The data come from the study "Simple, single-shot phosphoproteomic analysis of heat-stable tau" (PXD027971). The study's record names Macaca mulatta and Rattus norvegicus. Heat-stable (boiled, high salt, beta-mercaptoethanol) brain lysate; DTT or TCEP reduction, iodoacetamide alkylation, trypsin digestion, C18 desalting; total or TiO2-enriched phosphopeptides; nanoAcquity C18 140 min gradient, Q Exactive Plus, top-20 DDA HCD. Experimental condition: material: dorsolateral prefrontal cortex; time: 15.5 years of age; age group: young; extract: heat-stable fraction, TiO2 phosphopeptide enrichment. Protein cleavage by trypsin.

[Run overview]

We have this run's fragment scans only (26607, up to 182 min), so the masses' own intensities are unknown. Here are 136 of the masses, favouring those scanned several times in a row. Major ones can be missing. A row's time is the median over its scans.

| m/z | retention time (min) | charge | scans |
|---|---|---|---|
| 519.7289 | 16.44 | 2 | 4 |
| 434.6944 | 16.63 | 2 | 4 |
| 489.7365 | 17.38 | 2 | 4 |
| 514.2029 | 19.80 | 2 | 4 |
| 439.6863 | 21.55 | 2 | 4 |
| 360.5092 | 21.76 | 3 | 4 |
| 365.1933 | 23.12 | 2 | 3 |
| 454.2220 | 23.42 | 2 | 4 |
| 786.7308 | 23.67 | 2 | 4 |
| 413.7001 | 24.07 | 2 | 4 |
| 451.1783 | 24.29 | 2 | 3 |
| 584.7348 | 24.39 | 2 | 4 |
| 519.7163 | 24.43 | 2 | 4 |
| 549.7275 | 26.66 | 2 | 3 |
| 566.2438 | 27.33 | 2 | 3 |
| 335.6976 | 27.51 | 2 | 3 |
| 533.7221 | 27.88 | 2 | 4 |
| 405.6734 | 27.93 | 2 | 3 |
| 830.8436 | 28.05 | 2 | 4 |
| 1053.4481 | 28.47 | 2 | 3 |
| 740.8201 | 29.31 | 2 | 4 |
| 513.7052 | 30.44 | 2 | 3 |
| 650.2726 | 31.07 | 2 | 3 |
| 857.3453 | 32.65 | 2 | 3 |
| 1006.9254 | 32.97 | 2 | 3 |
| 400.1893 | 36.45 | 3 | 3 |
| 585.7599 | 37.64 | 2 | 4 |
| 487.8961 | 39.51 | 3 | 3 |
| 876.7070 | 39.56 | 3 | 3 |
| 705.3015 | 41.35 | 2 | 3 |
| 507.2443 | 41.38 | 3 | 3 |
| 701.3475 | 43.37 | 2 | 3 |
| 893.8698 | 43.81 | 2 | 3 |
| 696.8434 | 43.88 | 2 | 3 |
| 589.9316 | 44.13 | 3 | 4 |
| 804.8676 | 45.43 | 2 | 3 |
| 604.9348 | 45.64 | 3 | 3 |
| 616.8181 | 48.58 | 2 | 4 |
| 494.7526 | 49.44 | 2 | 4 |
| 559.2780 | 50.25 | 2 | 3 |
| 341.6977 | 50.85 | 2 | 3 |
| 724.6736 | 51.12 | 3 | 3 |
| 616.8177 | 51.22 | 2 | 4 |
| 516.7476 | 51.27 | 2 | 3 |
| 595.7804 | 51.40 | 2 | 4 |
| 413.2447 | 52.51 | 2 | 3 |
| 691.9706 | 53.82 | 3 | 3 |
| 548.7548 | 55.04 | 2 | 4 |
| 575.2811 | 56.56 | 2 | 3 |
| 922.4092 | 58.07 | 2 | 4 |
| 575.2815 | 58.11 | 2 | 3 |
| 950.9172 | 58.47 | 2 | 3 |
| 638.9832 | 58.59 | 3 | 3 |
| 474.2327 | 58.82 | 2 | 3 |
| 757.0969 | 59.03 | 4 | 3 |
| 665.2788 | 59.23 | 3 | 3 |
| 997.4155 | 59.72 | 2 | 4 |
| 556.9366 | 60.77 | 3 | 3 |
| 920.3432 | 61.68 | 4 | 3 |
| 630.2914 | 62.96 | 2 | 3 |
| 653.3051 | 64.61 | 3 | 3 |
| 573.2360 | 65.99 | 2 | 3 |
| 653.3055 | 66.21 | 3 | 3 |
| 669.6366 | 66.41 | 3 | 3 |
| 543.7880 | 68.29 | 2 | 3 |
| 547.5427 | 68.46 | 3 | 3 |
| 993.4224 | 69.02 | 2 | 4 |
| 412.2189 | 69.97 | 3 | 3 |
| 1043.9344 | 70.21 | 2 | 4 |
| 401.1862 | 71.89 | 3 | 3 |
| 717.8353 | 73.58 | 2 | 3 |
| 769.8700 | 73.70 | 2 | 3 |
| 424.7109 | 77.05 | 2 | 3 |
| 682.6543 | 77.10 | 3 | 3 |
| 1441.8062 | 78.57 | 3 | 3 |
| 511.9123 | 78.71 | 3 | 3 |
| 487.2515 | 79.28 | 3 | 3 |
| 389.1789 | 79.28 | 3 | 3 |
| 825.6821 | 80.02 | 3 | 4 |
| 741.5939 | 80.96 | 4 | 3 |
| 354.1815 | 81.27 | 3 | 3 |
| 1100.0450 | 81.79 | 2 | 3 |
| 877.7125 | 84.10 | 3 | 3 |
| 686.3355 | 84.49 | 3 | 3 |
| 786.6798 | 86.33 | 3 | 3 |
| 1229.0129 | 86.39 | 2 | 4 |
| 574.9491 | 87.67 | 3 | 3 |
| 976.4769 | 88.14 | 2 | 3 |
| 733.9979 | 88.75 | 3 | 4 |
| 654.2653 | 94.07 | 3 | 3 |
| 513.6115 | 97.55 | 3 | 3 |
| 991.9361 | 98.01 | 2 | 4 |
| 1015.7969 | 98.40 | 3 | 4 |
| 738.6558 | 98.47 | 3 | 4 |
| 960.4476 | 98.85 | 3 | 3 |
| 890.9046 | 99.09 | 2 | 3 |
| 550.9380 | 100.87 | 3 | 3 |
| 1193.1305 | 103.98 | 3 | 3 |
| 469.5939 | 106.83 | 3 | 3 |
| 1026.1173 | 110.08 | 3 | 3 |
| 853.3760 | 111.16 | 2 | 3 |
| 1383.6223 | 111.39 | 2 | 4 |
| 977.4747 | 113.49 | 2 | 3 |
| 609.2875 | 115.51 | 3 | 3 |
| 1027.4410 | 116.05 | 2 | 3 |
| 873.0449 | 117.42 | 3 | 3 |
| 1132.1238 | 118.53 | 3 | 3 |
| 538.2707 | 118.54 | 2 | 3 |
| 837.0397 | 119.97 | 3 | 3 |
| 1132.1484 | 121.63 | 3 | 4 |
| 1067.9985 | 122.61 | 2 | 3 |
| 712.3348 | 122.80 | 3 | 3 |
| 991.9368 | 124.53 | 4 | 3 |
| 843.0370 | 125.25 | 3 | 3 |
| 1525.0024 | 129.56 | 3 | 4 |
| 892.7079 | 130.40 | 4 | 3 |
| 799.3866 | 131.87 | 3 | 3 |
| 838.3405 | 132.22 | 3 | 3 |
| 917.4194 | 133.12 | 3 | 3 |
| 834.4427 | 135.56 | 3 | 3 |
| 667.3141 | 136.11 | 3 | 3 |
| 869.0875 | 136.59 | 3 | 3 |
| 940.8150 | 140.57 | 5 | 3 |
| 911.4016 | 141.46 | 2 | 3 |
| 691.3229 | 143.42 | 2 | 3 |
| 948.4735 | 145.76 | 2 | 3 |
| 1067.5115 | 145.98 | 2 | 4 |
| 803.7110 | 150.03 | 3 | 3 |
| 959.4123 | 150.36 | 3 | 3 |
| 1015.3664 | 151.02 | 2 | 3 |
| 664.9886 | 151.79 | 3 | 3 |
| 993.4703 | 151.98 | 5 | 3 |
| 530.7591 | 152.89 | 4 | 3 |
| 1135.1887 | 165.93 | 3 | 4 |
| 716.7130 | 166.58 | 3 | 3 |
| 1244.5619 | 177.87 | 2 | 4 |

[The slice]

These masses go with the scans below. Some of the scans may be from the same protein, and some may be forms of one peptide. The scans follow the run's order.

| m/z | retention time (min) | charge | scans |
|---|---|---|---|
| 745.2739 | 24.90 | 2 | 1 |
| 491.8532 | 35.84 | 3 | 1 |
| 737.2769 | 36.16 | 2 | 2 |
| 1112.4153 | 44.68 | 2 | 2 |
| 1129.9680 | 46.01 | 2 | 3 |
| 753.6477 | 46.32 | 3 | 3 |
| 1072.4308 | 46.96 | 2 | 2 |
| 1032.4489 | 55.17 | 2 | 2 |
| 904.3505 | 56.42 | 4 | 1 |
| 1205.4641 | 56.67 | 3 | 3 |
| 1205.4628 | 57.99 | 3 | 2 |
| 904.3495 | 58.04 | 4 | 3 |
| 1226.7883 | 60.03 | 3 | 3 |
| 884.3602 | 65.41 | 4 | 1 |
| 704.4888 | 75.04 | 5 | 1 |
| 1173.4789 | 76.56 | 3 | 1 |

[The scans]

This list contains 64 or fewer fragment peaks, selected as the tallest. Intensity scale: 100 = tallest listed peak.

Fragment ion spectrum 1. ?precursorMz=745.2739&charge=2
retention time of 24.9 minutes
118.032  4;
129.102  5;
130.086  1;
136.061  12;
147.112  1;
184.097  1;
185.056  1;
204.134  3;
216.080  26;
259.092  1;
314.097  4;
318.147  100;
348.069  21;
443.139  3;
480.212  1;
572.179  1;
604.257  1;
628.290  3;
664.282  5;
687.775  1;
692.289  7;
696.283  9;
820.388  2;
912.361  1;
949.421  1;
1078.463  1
Putative peptide: S(ph)DEEEKPDM(ox)EGK
Confidence in the match: 99%
Ions assigned: parent-H3PO4^2 = 696.283, y6 = 692.289, y1-H2O = 129.102, b3-H3PO4 = 314.097, y2 = 204.134, y6-CH4SO = 628.290, b4-H3PO4 = 443.139, y7 = 820.388, b5-H3PO4 = 572.179, y8 = 949.421, y1 = 147.112, y9 = 1078.463, y4 = 480.212, b8-H3PO4 = 912.361, y1-NH3 = 130.086, y10^2 = 604.257, b2-H3PO4 = 185.056

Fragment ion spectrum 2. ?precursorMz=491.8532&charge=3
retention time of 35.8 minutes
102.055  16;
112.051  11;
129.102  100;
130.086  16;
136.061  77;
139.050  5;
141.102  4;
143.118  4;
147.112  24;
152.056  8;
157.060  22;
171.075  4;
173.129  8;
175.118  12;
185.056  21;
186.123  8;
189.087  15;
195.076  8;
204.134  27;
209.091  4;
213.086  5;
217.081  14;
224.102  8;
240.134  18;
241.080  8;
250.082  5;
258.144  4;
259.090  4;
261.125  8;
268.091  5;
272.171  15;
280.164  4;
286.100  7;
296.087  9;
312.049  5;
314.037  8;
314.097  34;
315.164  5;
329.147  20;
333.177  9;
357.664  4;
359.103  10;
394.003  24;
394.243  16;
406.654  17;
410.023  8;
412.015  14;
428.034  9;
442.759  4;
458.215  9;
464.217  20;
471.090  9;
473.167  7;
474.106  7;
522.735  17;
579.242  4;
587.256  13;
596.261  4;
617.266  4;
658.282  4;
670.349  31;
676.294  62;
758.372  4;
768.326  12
Compared with scan 1, the neutral mass is about 16.00 Da lighter. Shared peaks include that scan's y1 and y2. Shifted by that mass, divided by the ion's charge: scan 1's y4 to 464.217, y6 to 676.294, y10^2 to 596.261.
Putative peptide: S(ph)DEEEKPDMEGK
Confidence in the match: 99%
Ions assigned: y1-H2O = 129.102, y6 = 676.294, b3-H3PO4 = 314.097, y2 = 204.134, y1 = 147.112, b2-H3PO4 = 185.056, y4 = 464.217, y9-H2O^2 = 522.735, y1-NH3 = 130.086, immonium E = 102.055, y10-H2O^2 = 587.256, y8-H2O^2 = 458.215, y3 = 333.177, y2-H2O = 186.123, PDME internal = 473.167, y3-H2O = 315.164, y6-H2O = 658.282, y5 = 579.242, y10^2 = 596.261

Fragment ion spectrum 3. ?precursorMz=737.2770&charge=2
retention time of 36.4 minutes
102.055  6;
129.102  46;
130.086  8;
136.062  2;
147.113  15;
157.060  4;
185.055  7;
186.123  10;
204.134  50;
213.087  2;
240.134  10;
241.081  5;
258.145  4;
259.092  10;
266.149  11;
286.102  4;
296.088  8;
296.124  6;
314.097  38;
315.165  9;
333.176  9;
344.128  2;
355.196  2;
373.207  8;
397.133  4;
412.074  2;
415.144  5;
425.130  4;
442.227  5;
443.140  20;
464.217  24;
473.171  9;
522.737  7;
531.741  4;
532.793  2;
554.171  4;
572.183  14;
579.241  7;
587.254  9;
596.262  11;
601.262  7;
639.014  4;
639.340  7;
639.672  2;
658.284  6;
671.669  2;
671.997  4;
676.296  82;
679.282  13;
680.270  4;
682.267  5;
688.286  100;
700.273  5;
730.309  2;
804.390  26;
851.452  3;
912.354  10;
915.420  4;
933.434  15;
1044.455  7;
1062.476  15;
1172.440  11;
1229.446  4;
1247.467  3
Same neutral mass as scan 2, in a different charge state. The peaks in common include that scan's y1, y2, y3, y4, y5, y6 and y10^2.
Putative peptide: S(ph)DEEEKPDMEGK
Confidence in the match: 99%
Ions assigned: parent-H3PO4^2 = 688.286, y6 = 676.296, y2 = 204.134, y1-H2O = 129.102, b3-H3PO4 = 314.097, y7 = 804.390, y4 = 464.217, b4-H3PO4 = 443.140, y8 = 933.434, y1 = 147.113, y9 = 1062.476, b5-H3PO4 = 572.183, b10-H3PO4 = 1172.440, y10^2 = 596.262, EK-H2O internal = 240.134, y2-H2O = 186.123, b8-H3PO4 = 912.354, EE internal = 259.092, y3-H2O = 315.165, y3 = 333.176, y10-H2O^2 = 587.254, PDME internal = 473.171, y1-NH3 = 130.086, y9-H2O^2 = 522.737, b2-H3PO4 = 185.055, y5 = 579.241, y9-H2O = 1044.455, immonium E = 102.055, y6-H2O = 658.284, b6-H3PO4 = 700.273, EE-H2O internal = 241.081, y8-H2O = 915.420, y9^2 = 531.741, EK internal = 258.145, PD internal = 213.087, PDM internal = 344.128, EKP internal = 355.196, b3 = 412.074

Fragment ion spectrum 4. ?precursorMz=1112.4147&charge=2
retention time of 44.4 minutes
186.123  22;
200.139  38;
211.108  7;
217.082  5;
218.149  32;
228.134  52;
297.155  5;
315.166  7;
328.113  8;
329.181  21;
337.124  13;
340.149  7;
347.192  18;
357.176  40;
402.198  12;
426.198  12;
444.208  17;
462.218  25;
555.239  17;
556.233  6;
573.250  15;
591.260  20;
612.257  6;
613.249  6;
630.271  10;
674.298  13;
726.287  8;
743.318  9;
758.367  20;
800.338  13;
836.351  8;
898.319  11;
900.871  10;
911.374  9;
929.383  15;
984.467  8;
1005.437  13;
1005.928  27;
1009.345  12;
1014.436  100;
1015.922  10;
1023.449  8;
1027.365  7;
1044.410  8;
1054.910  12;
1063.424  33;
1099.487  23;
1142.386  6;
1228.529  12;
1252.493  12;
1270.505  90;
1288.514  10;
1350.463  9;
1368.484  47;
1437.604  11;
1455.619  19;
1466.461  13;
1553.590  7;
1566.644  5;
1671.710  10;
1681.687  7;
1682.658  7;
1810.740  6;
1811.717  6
Putative peptide: NLESEGKPEDEGS(ph)T(ph)EDEAK
Confidence in the match: 99%
Ions assigned: b2 = 228.134, y12-H3PO4 = 1368.484, b3 = 357.176, a2 = 200.139, parent-H3PO4^2 = 1063.424, y2 = 218.149, y4 = 462.218, b10 = 1099.487, GK internal = 186.123, a3 = 329.181, b7 = 758.367, y5 = 591.260, y3 = 347.192, b4 = 444.208, b5-H2O = 555.239, b5 = 573.250, y12 = 1466.461, y6-H3PO4 = 674.298, b11 = 1228.529, b4-H2O = 426.198, SEGK internal = 402.198, y8-H3PO4 = 898.319, b6 = 630.271, b9 = 984.467, y14-H3PO4 = 1553.590, y9-H3PO4 = 1027.365, EGK internal = 315.166, b2-NH3 = 211.108, b3-NH3 = 340.149, b6-H2O = 612.257, y10-H3PO4 = 1142.386, b6-NH3 = 613.249, ES internal = 217.082, EGK-H2O internal = 297.155

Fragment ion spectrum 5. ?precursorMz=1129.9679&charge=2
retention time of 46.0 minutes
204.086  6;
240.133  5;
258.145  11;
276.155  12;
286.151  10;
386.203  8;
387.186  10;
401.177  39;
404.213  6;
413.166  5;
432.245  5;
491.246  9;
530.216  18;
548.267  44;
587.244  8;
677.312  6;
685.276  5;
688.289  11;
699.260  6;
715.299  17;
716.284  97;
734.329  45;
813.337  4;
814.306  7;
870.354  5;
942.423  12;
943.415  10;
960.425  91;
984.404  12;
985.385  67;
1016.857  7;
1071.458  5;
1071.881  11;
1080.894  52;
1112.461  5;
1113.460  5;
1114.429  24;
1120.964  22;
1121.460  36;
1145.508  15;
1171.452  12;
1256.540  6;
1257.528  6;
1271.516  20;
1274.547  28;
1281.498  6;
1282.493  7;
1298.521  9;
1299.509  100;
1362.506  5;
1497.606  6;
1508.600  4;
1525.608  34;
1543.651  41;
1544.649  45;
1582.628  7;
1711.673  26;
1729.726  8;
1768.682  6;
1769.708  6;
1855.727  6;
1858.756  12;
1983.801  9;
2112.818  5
Putative peptide: REDEGEPGDEGQPEGEGSQEK
Confidence in the match: 99%
Ions assigned: b12 = 1299.509, b6 = 716.284, y9 = 960.425, b9 = 985.385, y15 13C = 1544.649, y7 = 734.329, y5 = 548.267, y15 = 1543.651, b3 = 401.177, parent-NH3^2 = 1121.460, b14 = 1525.608, y12 = 1274.547, b16 = 1711.673, b10 = 1114.429, parent-H2O^2 = 1120.964, a12 = 1271.516, b4 = 530.216, y14-NH3^2 = 715.299, y11 = 1145.508, y2 = 276.155, y9-H2O = 942.423, b11 = 1171.452, y18 = 1858.756, a6 = 688.289, y2-H2O = 258.145, y3-NH3 = 387.186, b2 = 286.151, b19 = 1983.801, y4 = 491.246, b5 = 587.244, y17 = 1729.726, y3-H2O = 386.203, b15 = 1582.628, b12-NH3 = 1282.493, b6-NH3 = 699.260, b18 = 1855.727, b17 = 1768.682, y12-H2O = 1256.540, b12-H2O = 1281.498, a14 = 1497.606, y3 = 404.213, y12-NH3 = 1257.528, y6 = 677.312, y10-NH3 = 1071.458, b20 = 2112.818, b8 = 870.354, EGEP internal = 413.166, b7 = 813.337

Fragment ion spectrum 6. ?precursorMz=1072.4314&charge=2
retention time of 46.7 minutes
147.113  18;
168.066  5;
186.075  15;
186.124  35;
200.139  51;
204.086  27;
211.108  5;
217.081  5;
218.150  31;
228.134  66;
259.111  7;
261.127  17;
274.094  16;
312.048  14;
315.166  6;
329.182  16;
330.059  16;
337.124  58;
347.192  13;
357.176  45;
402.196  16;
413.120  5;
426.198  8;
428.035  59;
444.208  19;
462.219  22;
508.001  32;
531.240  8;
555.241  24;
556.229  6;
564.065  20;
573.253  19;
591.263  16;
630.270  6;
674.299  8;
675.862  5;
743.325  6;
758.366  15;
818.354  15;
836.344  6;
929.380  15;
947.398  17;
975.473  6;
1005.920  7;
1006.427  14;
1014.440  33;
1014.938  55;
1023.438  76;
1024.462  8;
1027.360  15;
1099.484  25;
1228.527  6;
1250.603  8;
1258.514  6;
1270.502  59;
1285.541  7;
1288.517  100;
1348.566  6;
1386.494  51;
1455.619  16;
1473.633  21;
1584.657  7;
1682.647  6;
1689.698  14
Compared with scan 4, the neutral mass is about 79.97 Da lighter. Shared peaks include scan 4's b6, b7, b10, b11, y2, y3, y4 and y5. Shifted by that mass: that scan's y12 to 1386.494.
Putative peptide: NLESEGKPEDEGST(ph)EDEAK
Confidence in the match: 70%
Other candidates: NLESEGKPEDEGS(ph)TEDEAK (30%)
The doubt is over which residue is modified.
Ions assigned for the first candidate: y12-H3PO4 = 1288.517, parent-H3PO4^2 = 1023.438, b2 = 228.134, a2 = 200.139, y12 = 1386.494, b3 = 357.176, GK internal = 186.124, y2 = 218.150, b10 = 1099.484, b5-H2O = 555.241, y4 = 462.219, y14-H3PO4 = 1473.633, b4 = 444.208, b5 = 573.253, y1 = 147.113, y9-H3PO4 = 947.398, y5 = 591.263, SEGK internal = 402.196, a3 = 329.182, b14-H3PO4 = 1455.619, b7 = 758.366, y9-H2O = 1027.360, y8-H3PO4 = 818.354, y16-H3PO4 = 1689.698, y3 = 347.192, b4-H2O = 426.198, y6-H3PO4 = 674.299, b15-H3PO4 = 1584.657, b12 = 1285.541, b11 = 1228.527, b5-NH3 = 556.229, b15 = 1682.647, b6 = 630.270, EGK internal = 315.166, b2-NH3 = 211.108, ES internal = 217.081

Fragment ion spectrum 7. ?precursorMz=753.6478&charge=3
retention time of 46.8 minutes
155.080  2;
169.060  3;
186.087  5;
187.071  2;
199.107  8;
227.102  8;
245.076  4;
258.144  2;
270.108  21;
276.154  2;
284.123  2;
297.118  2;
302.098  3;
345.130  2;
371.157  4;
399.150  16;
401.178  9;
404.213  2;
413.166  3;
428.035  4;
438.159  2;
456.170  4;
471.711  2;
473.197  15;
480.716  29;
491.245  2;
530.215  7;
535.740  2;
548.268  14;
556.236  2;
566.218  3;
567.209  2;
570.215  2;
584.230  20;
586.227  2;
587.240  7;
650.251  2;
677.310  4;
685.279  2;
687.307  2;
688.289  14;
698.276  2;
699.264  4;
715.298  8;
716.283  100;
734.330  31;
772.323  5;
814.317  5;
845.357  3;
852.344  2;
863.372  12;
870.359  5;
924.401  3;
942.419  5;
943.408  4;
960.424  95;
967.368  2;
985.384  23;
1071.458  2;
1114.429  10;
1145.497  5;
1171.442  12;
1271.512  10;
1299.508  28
Same neutral mass as scan 5, at another charge. The peaks in common include that scan's y2, y3, y4, y5, y6, y7, y9 and y11.
Putative peptide: REDEGEPGDEGQPEGEGSQEK
Confidence in the match: 99%
Ions assigned: b6 = 716.283, y9 = 960.424, y7 = 734.330, y9^2 = 480.716, b12 = 1299.508, b9 = 985.384, PGD internal = 270.108, PGDEGQ internal = 584.230, EPGD internal = 399.150, y5 = 548.268, a6 = 688.289, y8 = 863.372, b11 = 1171.442, b10 = 1114.429, a12 = 1271.512, b3 = 401.178, EP internal = 227.102, EP-CO internal = 199.107, b5 = 587.240, b4 = 530.215, y9-H2O = 942.419, b8 = 870.359, y11 = 1145.497, y15^2 = 772.323, GQ internal = 186.087, PGDEG internal = 456.170, b6-NH3 = 699.264, ED internal = 245.076, y6 = 677.310, y9-NH3 = 943.408, EGEP internal = 413.166, EG-H2O internal = 169.060, DEG internal = 302.098, y8-H2O = 845.357, GEP internal = 284.123, y4 = 491.245, EG internal = 187.071, b12^2 = 650.251, y3 = 404.213, b6-H2O = 698.276, b9-H2O = 967.368, y2-H2O = 258.144, b11^2 = 586.227, b8-H2O = 852.344, y9-H2O^2 = 471.711, y10-NH3 = 1071.458, y2 = 276.154, y10-H2O^2 = 535.740, b5-NH3 = 570.215, PG internal = 155.080

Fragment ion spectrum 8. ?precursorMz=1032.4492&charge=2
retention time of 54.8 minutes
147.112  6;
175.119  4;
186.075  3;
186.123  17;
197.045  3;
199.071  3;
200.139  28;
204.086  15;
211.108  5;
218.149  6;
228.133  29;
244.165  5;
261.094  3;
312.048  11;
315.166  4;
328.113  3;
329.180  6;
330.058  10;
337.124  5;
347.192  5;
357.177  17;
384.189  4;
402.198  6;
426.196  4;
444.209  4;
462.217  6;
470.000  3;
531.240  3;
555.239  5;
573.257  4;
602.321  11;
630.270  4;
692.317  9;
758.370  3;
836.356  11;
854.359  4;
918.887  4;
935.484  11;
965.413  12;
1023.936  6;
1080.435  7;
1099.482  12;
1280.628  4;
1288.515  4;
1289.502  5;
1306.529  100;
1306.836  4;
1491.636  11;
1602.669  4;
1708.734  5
Relative to scan 4, the neutral mass is about 159.93 Da lighter. Shared peaks include that scan's b4, b5, b6, b7, b10, y2, y3 and y4. Shifted by that mass: that scan's y12 to 1306.529.
Putative peptide: NLESEGKPEDEGSTEDEAK
Confidence in the match: 99%
Ions assigned: y12 = 1306.529, b2 = 228.133, a2 = 200.139, b3 = 357.177, GK internal = 186.123, y9 = 965.413, b10 = 1099.482, y8 = 836.356, y14 = 1491.636, y6 = 692.317, y10 = 1080.435, y2 = 218.149, y1 = 147.112, parent-NH3^2 = 1023.936, a3 = 329.180, y4 = 462.217, SEGK internal = 402.198, b5-H2O = 555.239, y12-NH3 = 1289.502, y3 = 347.192, b2-NH3 = 211.108, b4-H2O = 426.196, b15 = 1602.669, b5 = 573.257, y12-H2O = 1288.515, y16^2 = 854.359, b6 = 630.270, y17^2 = 918.887, EGK internal = 315.166, b4 = 444.209, b7 = 758.370

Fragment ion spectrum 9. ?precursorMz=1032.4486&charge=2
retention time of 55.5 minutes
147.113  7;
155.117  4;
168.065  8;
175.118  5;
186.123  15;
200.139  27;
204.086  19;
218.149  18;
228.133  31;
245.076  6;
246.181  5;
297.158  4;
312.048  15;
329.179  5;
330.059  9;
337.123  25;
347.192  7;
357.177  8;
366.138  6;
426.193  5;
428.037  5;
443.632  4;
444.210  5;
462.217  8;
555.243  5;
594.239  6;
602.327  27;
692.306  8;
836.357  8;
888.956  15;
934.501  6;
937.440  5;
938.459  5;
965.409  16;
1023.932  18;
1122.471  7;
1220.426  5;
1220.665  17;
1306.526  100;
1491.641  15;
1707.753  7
The same precursor as scan 8. Recurring here: that scan's y2, y3, y4, y6, y8, y9, y12 and y14.
Putative peptide: NLESEGKPEDEGSTEDEAK
Confidence in the match: 99%
Ions assigned: y12 = 1306.526, b2 = 228.133, a2 = 200.139, parent-NH3^2 = 1023.932, y2 = 218.149, y9 = 965.409, GK internal = 186.123, y14 = 1491.641, y4 = 462.217, y8 = 836.357, y6 = 692.306, b3 = 357.177, y3 = 347.192, y1 = 147.113, ED internal = 245.076, b4-H2O = 426.193, b4 = 444.210, a3 = 329.179, b5-H2O = 555.243

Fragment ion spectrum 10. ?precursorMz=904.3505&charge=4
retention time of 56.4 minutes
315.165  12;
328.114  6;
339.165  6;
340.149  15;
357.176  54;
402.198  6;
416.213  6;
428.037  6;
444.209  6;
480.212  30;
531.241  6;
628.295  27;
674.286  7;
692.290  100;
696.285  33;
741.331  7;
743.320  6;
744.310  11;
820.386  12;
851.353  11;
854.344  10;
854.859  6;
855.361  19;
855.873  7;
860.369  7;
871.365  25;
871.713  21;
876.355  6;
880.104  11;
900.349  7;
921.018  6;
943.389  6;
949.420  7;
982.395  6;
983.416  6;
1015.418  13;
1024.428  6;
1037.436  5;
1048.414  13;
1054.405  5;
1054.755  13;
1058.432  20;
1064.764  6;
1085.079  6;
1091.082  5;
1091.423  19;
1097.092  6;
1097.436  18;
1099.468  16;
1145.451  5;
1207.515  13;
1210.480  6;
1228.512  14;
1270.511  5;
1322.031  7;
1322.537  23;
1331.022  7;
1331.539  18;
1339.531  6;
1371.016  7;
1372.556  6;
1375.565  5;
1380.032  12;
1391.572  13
Compared with scan 1, this peptide measures about 2124.84 Da heavier. Shared peaks include that scan's y4, y6, y7 and y8.
Putative peptide: NLESEGKPEDEGS(ph)TEDEAKS(ph)DEEEKPDM(ox)EGK
Confidence in the match: 60%
Other candidates: NLESEGKPEDEGST(ph)EDEAKS(ph)DEEEKPDM(ox)EGK (30%)
The doubt is over which residue is modified.
Ions assigned for the first candidate: y6 = 692.290, b3 = 357.176, y12-H3PO4^2 = 696.285, y4 = 480.212, y6-CH4SO = 628.295, y11 = 1322.537, b3-NH3 = 340.149, y12-H3PO4 = 1391.572, y10 = 1207.515, y24-H3PO4^2 = 1380.032, y7 = 820.386, y3-H2O = 315.165, y6-H2O = 674.286, y15-H2O^2 = 900.349, y8 = 949.420, y15-H3PO4^2 = 860.369, y5-CH4SO = 531.241, b3-H2O = 339.165, SEGK internal = 402.198, y17-H3PO4^2 = 982.395, a4 = 416.213, b4 = 444.209

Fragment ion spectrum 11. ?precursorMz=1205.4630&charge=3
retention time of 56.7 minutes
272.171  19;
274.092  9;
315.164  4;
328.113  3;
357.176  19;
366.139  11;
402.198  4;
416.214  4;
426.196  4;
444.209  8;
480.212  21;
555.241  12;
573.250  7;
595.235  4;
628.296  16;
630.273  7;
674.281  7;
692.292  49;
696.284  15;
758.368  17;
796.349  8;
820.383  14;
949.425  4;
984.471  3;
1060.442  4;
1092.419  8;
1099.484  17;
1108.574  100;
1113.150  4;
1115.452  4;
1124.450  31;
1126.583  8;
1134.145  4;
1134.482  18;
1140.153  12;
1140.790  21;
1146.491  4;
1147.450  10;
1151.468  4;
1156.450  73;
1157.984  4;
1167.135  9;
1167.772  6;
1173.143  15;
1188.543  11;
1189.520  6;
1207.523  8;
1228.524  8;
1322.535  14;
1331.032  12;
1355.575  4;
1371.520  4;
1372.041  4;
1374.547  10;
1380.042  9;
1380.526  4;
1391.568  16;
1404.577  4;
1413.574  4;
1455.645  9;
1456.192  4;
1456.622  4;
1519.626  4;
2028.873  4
Compared with scan 1, the neutral mass is about 2124.83 Da heavier. The peaks in common include that scan's y4, y6, y7 and y8.
Putative peptide: NLESEGKPEDEGS(ph)TEDEAKS(ph)DEEEKPDM(ox)EGK
Confidence in the match: 60%
Other candidates: NLESEGKPEDEGST(ph)EDEAKS(ph)DEEEKPDM(ox)EGK (35%)
The doubt is over which residue is modified.
Ions assigned for the first candidate: y6 = 692.292, y4 = 480.212, b3 = 357.176, b7 = 758.368, b10 = 1099.484, y6-CH4SO = 628.296, y12-H3PO4 = 1391.568, y12-H3PO4^2 = 696.284, y11 = 1322.535, y7 = 820.383, b5-H2O = 555.241, y24-H3PO4^2 = 1380.042, b14-H3PO4 = 1455.645, b4 = 444.209, y10 = 1207.523, b11 = 1228.524, y6-H2O = 674.281, b5 = 573.250, b6 = 630.273, y10-H2O = 1189.520, y8 = 949.425, a4 = 416.214, y5 = 595.235, y9-H2O = 1060.442, SEGK internal = 402.198, y3-H2O = 315.164, b4-H2O = 426.196, b9 = 984.471

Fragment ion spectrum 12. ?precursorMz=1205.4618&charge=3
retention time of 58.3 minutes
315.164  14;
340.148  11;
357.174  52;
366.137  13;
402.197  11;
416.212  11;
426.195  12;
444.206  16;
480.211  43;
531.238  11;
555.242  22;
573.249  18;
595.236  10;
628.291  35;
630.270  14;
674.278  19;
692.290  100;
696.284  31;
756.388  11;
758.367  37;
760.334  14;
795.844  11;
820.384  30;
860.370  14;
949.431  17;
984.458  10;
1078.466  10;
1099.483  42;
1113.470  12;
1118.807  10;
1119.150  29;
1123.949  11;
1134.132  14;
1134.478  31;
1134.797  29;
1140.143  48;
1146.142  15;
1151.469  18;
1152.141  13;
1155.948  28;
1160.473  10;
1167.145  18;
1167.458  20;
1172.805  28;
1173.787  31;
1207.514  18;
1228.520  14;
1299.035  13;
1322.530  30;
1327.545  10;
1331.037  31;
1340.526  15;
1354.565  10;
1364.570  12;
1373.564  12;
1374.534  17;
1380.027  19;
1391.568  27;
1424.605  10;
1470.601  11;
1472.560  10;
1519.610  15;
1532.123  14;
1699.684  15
Against scan 1, this peptide measures about 2124.83 Da heavier. Recurring here: that scan's y4, y6, y7, y8 and y9.
Putative peptide: NLESEGKPEDEGS(ph)TEDEAKS(ph)DEEEKPDM(ox)EGK
Confidence in the match: 70%
Other candidates: NLESEGKPEDEGST(ph)EDEAKS(ph)DEEEKPDM(ox)EGK (25%)
The doubt is over which residue is modified.
Ions assigned for the first candidate: y6 = 692.290, b3 = 357.174, y4 = 480.211, b10 = 1099.483, b7 = 758.367, y6-CH4SO = 628.291, y12-H3PO4^2 = 696.284, y7 = 820.384, y11 = 1322.530, parent-H3PO4^3 = 1172.805, y12-H3PO4 = 1391.568, b5-H2O = 555.242, y24-H3PO4^2 = 1380.027, y6-H2O = 674.278, y10 = 1207.514, b5 = 573.249, y8 = 949.431, b4 = 444.206, b16-H3PO4 = 1699.684, y13-H3PO4^2 = 760.334, y3-H2O = 315.164, b11 = 1228.520, y15-H3PO4^2 = 860.370, b6 = 630.270, b4-H2O = 426.195, SEGK internal = 402.197, a4 = 416.212, b3-NH3 = 340.148, y14-H3PO4^2 = 795.844, y7-CH4SO = 756.388, y5-CH4SO = 531.238, y5 = 595.236, y9 = 1078.466, y26-H3PO4^2 = 1472.560, b13-H3PO4 = 1354.565, b9 = 984.458

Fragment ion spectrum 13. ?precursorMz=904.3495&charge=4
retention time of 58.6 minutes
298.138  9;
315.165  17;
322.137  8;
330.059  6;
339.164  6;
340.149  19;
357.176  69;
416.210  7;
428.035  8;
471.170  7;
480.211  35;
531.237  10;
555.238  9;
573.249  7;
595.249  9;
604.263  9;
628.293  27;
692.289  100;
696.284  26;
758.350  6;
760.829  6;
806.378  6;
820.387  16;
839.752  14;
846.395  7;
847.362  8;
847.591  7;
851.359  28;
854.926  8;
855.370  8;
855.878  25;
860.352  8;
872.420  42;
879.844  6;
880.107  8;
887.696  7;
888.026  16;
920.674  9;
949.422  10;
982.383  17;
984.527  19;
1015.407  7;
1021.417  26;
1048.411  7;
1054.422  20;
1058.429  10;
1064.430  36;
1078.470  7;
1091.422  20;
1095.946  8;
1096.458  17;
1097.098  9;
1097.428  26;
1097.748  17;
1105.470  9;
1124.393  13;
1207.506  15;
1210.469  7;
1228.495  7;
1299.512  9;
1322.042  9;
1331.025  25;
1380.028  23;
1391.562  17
Relative to scan 1, this peptide measures about 2124.84 Da heavier. Recurring here: scan 1's y4, y6, y7, y8, y9 and y10^2.
Putative peptide: NLESEGKPEDEGS(ph)TEDEAKS(ph)DEEEKPDM(ox)EGK
Confidence in the match: 60%
Other candidates: NLESEGKPEDEGST(ph)EDEAKS(ph)DEEEKPDM(ox)EGK (25%)
The doubt is over which residue is modified.
Ions assigned for the first candidate: y6 = 692.289, b3 = 357.176, y4 = 480.211, y6-CH4SO = 628.293, y12-H3PO4^2 = 696.284, y24-H3PO4^2 = 1380.028, b19-H2O^2 = 1054.422, b3-NH3 = 340.149, y12-H3PO4 = 1391.562, y3-H2O = 315.165, y7 = 820.387, y10 = 1207.506, y5-CH4SO = 531.237, y8 = 949.422, y10^2 = 604.263, y23^3 = 920.674, y5 = 595.249, b5-H2O = 555.238, y9 = 1078.470, PEDE internal = 471.170, y4-CH4SO = 416.210, b5 = 573.249, b3-H2O = 339.164, parent-H3PO4^4 = 879.844

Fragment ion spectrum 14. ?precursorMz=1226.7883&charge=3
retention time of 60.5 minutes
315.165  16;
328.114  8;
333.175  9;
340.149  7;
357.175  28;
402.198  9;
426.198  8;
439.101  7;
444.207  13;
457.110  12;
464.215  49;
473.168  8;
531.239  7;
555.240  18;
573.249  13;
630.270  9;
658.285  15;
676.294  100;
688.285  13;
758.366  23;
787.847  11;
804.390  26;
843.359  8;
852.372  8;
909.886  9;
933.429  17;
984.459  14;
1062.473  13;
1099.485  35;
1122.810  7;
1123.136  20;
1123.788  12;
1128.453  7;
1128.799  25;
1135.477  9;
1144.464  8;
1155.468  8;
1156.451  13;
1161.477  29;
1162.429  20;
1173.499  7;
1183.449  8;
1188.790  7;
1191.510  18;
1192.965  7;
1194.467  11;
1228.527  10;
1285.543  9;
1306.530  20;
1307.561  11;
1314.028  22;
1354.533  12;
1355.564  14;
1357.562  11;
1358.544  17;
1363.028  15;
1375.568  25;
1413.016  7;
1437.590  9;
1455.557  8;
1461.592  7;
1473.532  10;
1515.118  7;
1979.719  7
Compared with scan 4, this peptide measures about 1454.53 Da heavier. Shared peaks include scan 4's b3, b4, b5, b6, b7, b9, b10 and b11.
Putative peptide: NLESEGKPEDEGS(ph)T(ph)EDEAKS(ph)DEEEKPDMEGK
Confidence in the match: 95%
Ions assigned: y6 = 676.294, y4 = 464.215, b10 = 1099.485, b3 = 357.175, y7 = 804.390, y12-H3PO4 = 1375.568, b7 = 758.366, y11 = 1306.530, y10 = 1191.510, b5-H2O = 555.240, y8 = 933.429, y3-H2O = 315.165, y6-H2O = 658.285, b9 = 984.459, b4 = 444.207, y12-H3PO4^2 = 688.285, y9 = 1062.473, b5 = 573.249, y14-H3PO4^2 = 787.847, b11 = 1228.527, y12 = 1473.532, SEGK internal = 402.198, b6 = 630.270, y3 = 333.175, b12 = 1285.543, y16-H3PO4^2 = 909.886, y15-H3PO4^2 = 852.372, b4-H2O = 426.198, PDME internal = 473.168, y10-H2O = 1173.499, b3-NH3 = 340.149, b18-H3PO4 = 1979.719

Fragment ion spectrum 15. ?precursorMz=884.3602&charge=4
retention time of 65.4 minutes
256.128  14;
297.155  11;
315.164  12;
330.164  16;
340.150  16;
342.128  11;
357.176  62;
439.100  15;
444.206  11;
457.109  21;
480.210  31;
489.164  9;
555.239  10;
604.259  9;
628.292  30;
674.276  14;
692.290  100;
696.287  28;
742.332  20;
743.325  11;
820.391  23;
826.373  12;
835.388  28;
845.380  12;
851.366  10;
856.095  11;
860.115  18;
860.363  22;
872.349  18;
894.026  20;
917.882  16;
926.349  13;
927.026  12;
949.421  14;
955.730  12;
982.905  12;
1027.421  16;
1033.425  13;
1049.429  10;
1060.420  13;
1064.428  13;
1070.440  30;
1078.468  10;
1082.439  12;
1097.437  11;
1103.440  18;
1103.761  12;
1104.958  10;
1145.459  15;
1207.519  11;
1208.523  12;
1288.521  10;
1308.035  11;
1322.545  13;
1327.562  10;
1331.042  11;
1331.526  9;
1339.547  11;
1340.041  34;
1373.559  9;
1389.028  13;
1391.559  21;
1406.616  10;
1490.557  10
Relative to scan 1, the neutral mass is about 2044.88 Da heavier. Shared peaks include that scan's y4, y6, y7, y8, y9 and y10^2.
Putative peptide: NLESEGKPEDEGSTEDEAKS(ph)DEEEKPDM(ox)EGK
Confidence in the match: 90%
Ions assigned: y6 = 692.290, b3 = 357.176, y24-H3PO4^2 = 1340.041, y4 = 480.210, y6-CH4SO = 628.292, y12-H3PO4^2 = 696.287, y7 = 820.391, y15-H3PO4^2 = 860.363, y12-H3PO4 = 1391.559, LES internal = 330.164, b3-NH3 = 340.150, y16-H3PO4^2 = 917.882, y6-H2O = 674.276, y8 = 949.421, y11 = 1322.545, y24^2 = 1389.028, y24^3 = 926.349, y10 13C = 1208.523, y3-H2O = 315.164, b4 = 444.206, y10 = 1207.519, PED internal = 342.128, y9 = 1078.468, y20-H3PO4^2 = 1104.958, b5-H2O = 555.239, y10^2 = 604.259, PDM(ox)E internal = 489.164

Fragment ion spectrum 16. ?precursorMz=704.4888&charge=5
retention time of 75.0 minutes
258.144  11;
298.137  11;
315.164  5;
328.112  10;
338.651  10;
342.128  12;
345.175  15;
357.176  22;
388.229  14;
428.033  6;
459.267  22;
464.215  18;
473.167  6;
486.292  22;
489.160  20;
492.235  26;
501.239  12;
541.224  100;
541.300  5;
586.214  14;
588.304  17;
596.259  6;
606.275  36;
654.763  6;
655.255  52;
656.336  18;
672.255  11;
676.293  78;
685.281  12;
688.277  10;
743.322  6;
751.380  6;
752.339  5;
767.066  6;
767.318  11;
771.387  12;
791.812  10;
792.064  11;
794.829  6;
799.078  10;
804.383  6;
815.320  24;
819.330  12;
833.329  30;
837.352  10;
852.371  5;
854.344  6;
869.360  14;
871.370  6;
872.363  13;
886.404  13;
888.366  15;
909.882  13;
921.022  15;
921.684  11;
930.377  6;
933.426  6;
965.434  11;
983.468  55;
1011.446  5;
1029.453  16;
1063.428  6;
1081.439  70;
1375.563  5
Relative to scan 14, this peptide measures about 159.94 Da lighter. The peaks in common include that scan's b3, y4, y6, y7 and y8.
Putative peptide: NLESEGKPEDEGSTEDEAKS(ph)DEEEKPDMEGK
Confidence in the match: 90%
Ions assigned: y6 = 676.293, b3 = 357.176, y4 = 464.215, y24^3 = 921.022, y16-H3PO4^2 = 909.882, y6^2 = 338.651, y12-H3PO4^2 = 688.277, y7 = 804.383, y10^2 = 596.259, y8 = 933.426, y15-H3PO4^2 = 852.371, y3-H2O = 315.164, y12-H3PO4 = 1375.563, y13-H3PO4^2 = 752.339

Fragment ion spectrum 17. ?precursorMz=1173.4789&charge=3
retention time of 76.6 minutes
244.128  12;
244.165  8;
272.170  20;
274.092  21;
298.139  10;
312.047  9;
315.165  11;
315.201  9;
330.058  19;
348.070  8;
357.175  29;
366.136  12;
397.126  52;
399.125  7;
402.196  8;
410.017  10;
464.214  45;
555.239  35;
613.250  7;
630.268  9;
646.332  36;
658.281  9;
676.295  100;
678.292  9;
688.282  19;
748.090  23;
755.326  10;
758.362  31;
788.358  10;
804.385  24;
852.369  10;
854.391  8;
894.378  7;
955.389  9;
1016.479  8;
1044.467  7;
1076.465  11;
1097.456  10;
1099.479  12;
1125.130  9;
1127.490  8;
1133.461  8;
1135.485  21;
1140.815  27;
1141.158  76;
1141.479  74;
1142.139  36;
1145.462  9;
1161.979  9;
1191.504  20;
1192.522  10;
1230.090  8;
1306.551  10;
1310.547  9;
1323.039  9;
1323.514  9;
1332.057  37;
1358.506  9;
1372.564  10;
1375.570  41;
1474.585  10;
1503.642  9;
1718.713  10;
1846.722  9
Same neutral mass as scan 16, at another charge, but 2 min later. Recurring here: that scan's b3, y4, y6 and y7.
Putative peptide: NLESEGKPEDEGSTEDEAKS(ph)DEEEKPDMEGK
Confidence in the match: 90%
Ions assigned: y6 = 676.295, parent-H3PO4^3 13C = 1141.158, y4 = 464.214, y12-H3PO4 = 1375.570, y24-H3PO4^2 = 1332.057, b5-H2O = 555.239, b7 = 758.362, b3 = 357.175, parent-H3PO4^3 = 1140.815, y7 = 804.385, y10 = 1191.504, y12-H3PO4^2 = 688.282, b10 = 1099.479, y3-H2O = 315.165, y11 = 1306.551, y15-H3PO4^2 = 852.369, b13 = 1372.564, y13-H3PO4 = 1503.642, y23-H2O^2 = 1323.514, b17 = 1846.722, y6-H2O = 658.281, b6 = 630.268, SEGK internal = 402.196, b6-NH3 = 613.250, y9-H2O = 1044.467

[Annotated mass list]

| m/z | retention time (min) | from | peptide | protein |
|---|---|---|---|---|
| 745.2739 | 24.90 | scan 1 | S(ph)DEEEKPDM(ox)EGK | TCEAL5 |
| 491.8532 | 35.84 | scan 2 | S(ph)DEEEKPDMEGK | TCEAL5 |
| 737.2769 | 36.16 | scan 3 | S(ph)DEEEKPDMEGK | TCEAL5 |
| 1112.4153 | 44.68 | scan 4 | NLESEGKPEDEGS(ph)T(ph)EDEAK | TCEAL5 |
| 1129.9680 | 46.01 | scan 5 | REDEGEPGDEGQPEGEGSQEK | TCEAL5 |
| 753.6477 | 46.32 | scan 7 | REDEGEPGDEGQPEGEGSQEK | TCEAL5 |
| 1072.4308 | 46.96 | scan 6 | NLESEGKPEDEGST(ph)EDEAK (site uncertain) | TCEAL5 |
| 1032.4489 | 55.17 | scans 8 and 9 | NLESEGKPEDEGSTEDEAK | TCEAL5 |
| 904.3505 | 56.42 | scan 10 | NLESEGKPEDEGS(ph)TEDEAKS(ph)DEEEKPDM(ox)EGK (site uncertain) | TCEAL5 |
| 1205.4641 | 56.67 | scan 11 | NLESEGKPEDEGS(ph)TEDEAKS(ph)DEEEKPDM(ox)EGK (site uncertain) | TCEAL5 |
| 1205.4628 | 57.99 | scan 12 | NLESEGKPEDEGS(ph)TEDEAKS(ph)DEEEKPDM(ox)EGK (site uncertain) | TCEAL5 |
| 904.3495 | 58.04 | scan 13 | NLESEGKPEDEGS(ph)TEDEAKS(ph)DEEEKPDM(ox)EGK (site uncertain) | TCEAL5 |
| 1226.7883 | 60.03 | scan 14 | NLESEGKPEDEGS(ph)T(ph)EDEAKS(ph)DEEEKPDMEGK | TCEAL5 |
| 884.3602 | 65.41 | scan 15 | NLESEGKPEDEGSTEDEAKS(ph)DEEEKPDM(ox)EGK | TCEAL5 |
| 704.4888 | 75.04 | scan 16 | NLESEGKPEDEGSTEDEAKS(ph)DEEEKPDMEGK | TCEAL5 |
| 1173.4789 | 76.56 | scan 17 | NLESEGKPEDEGSTEDEAKS(ph)DEEEKPDMEGK | TCEAL5 |

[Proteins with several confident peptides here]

- Scans 1, 2, 3, 4, 5, 6, 7, 8, 9, 10, 11, 12, 13, 14, 15, 16 and 17: 4 peptides of Transcription elongation factor A like 5 (TCEAL5, F6XD25). These scans cover residues 17-47 and 54-74 of its 206 residues.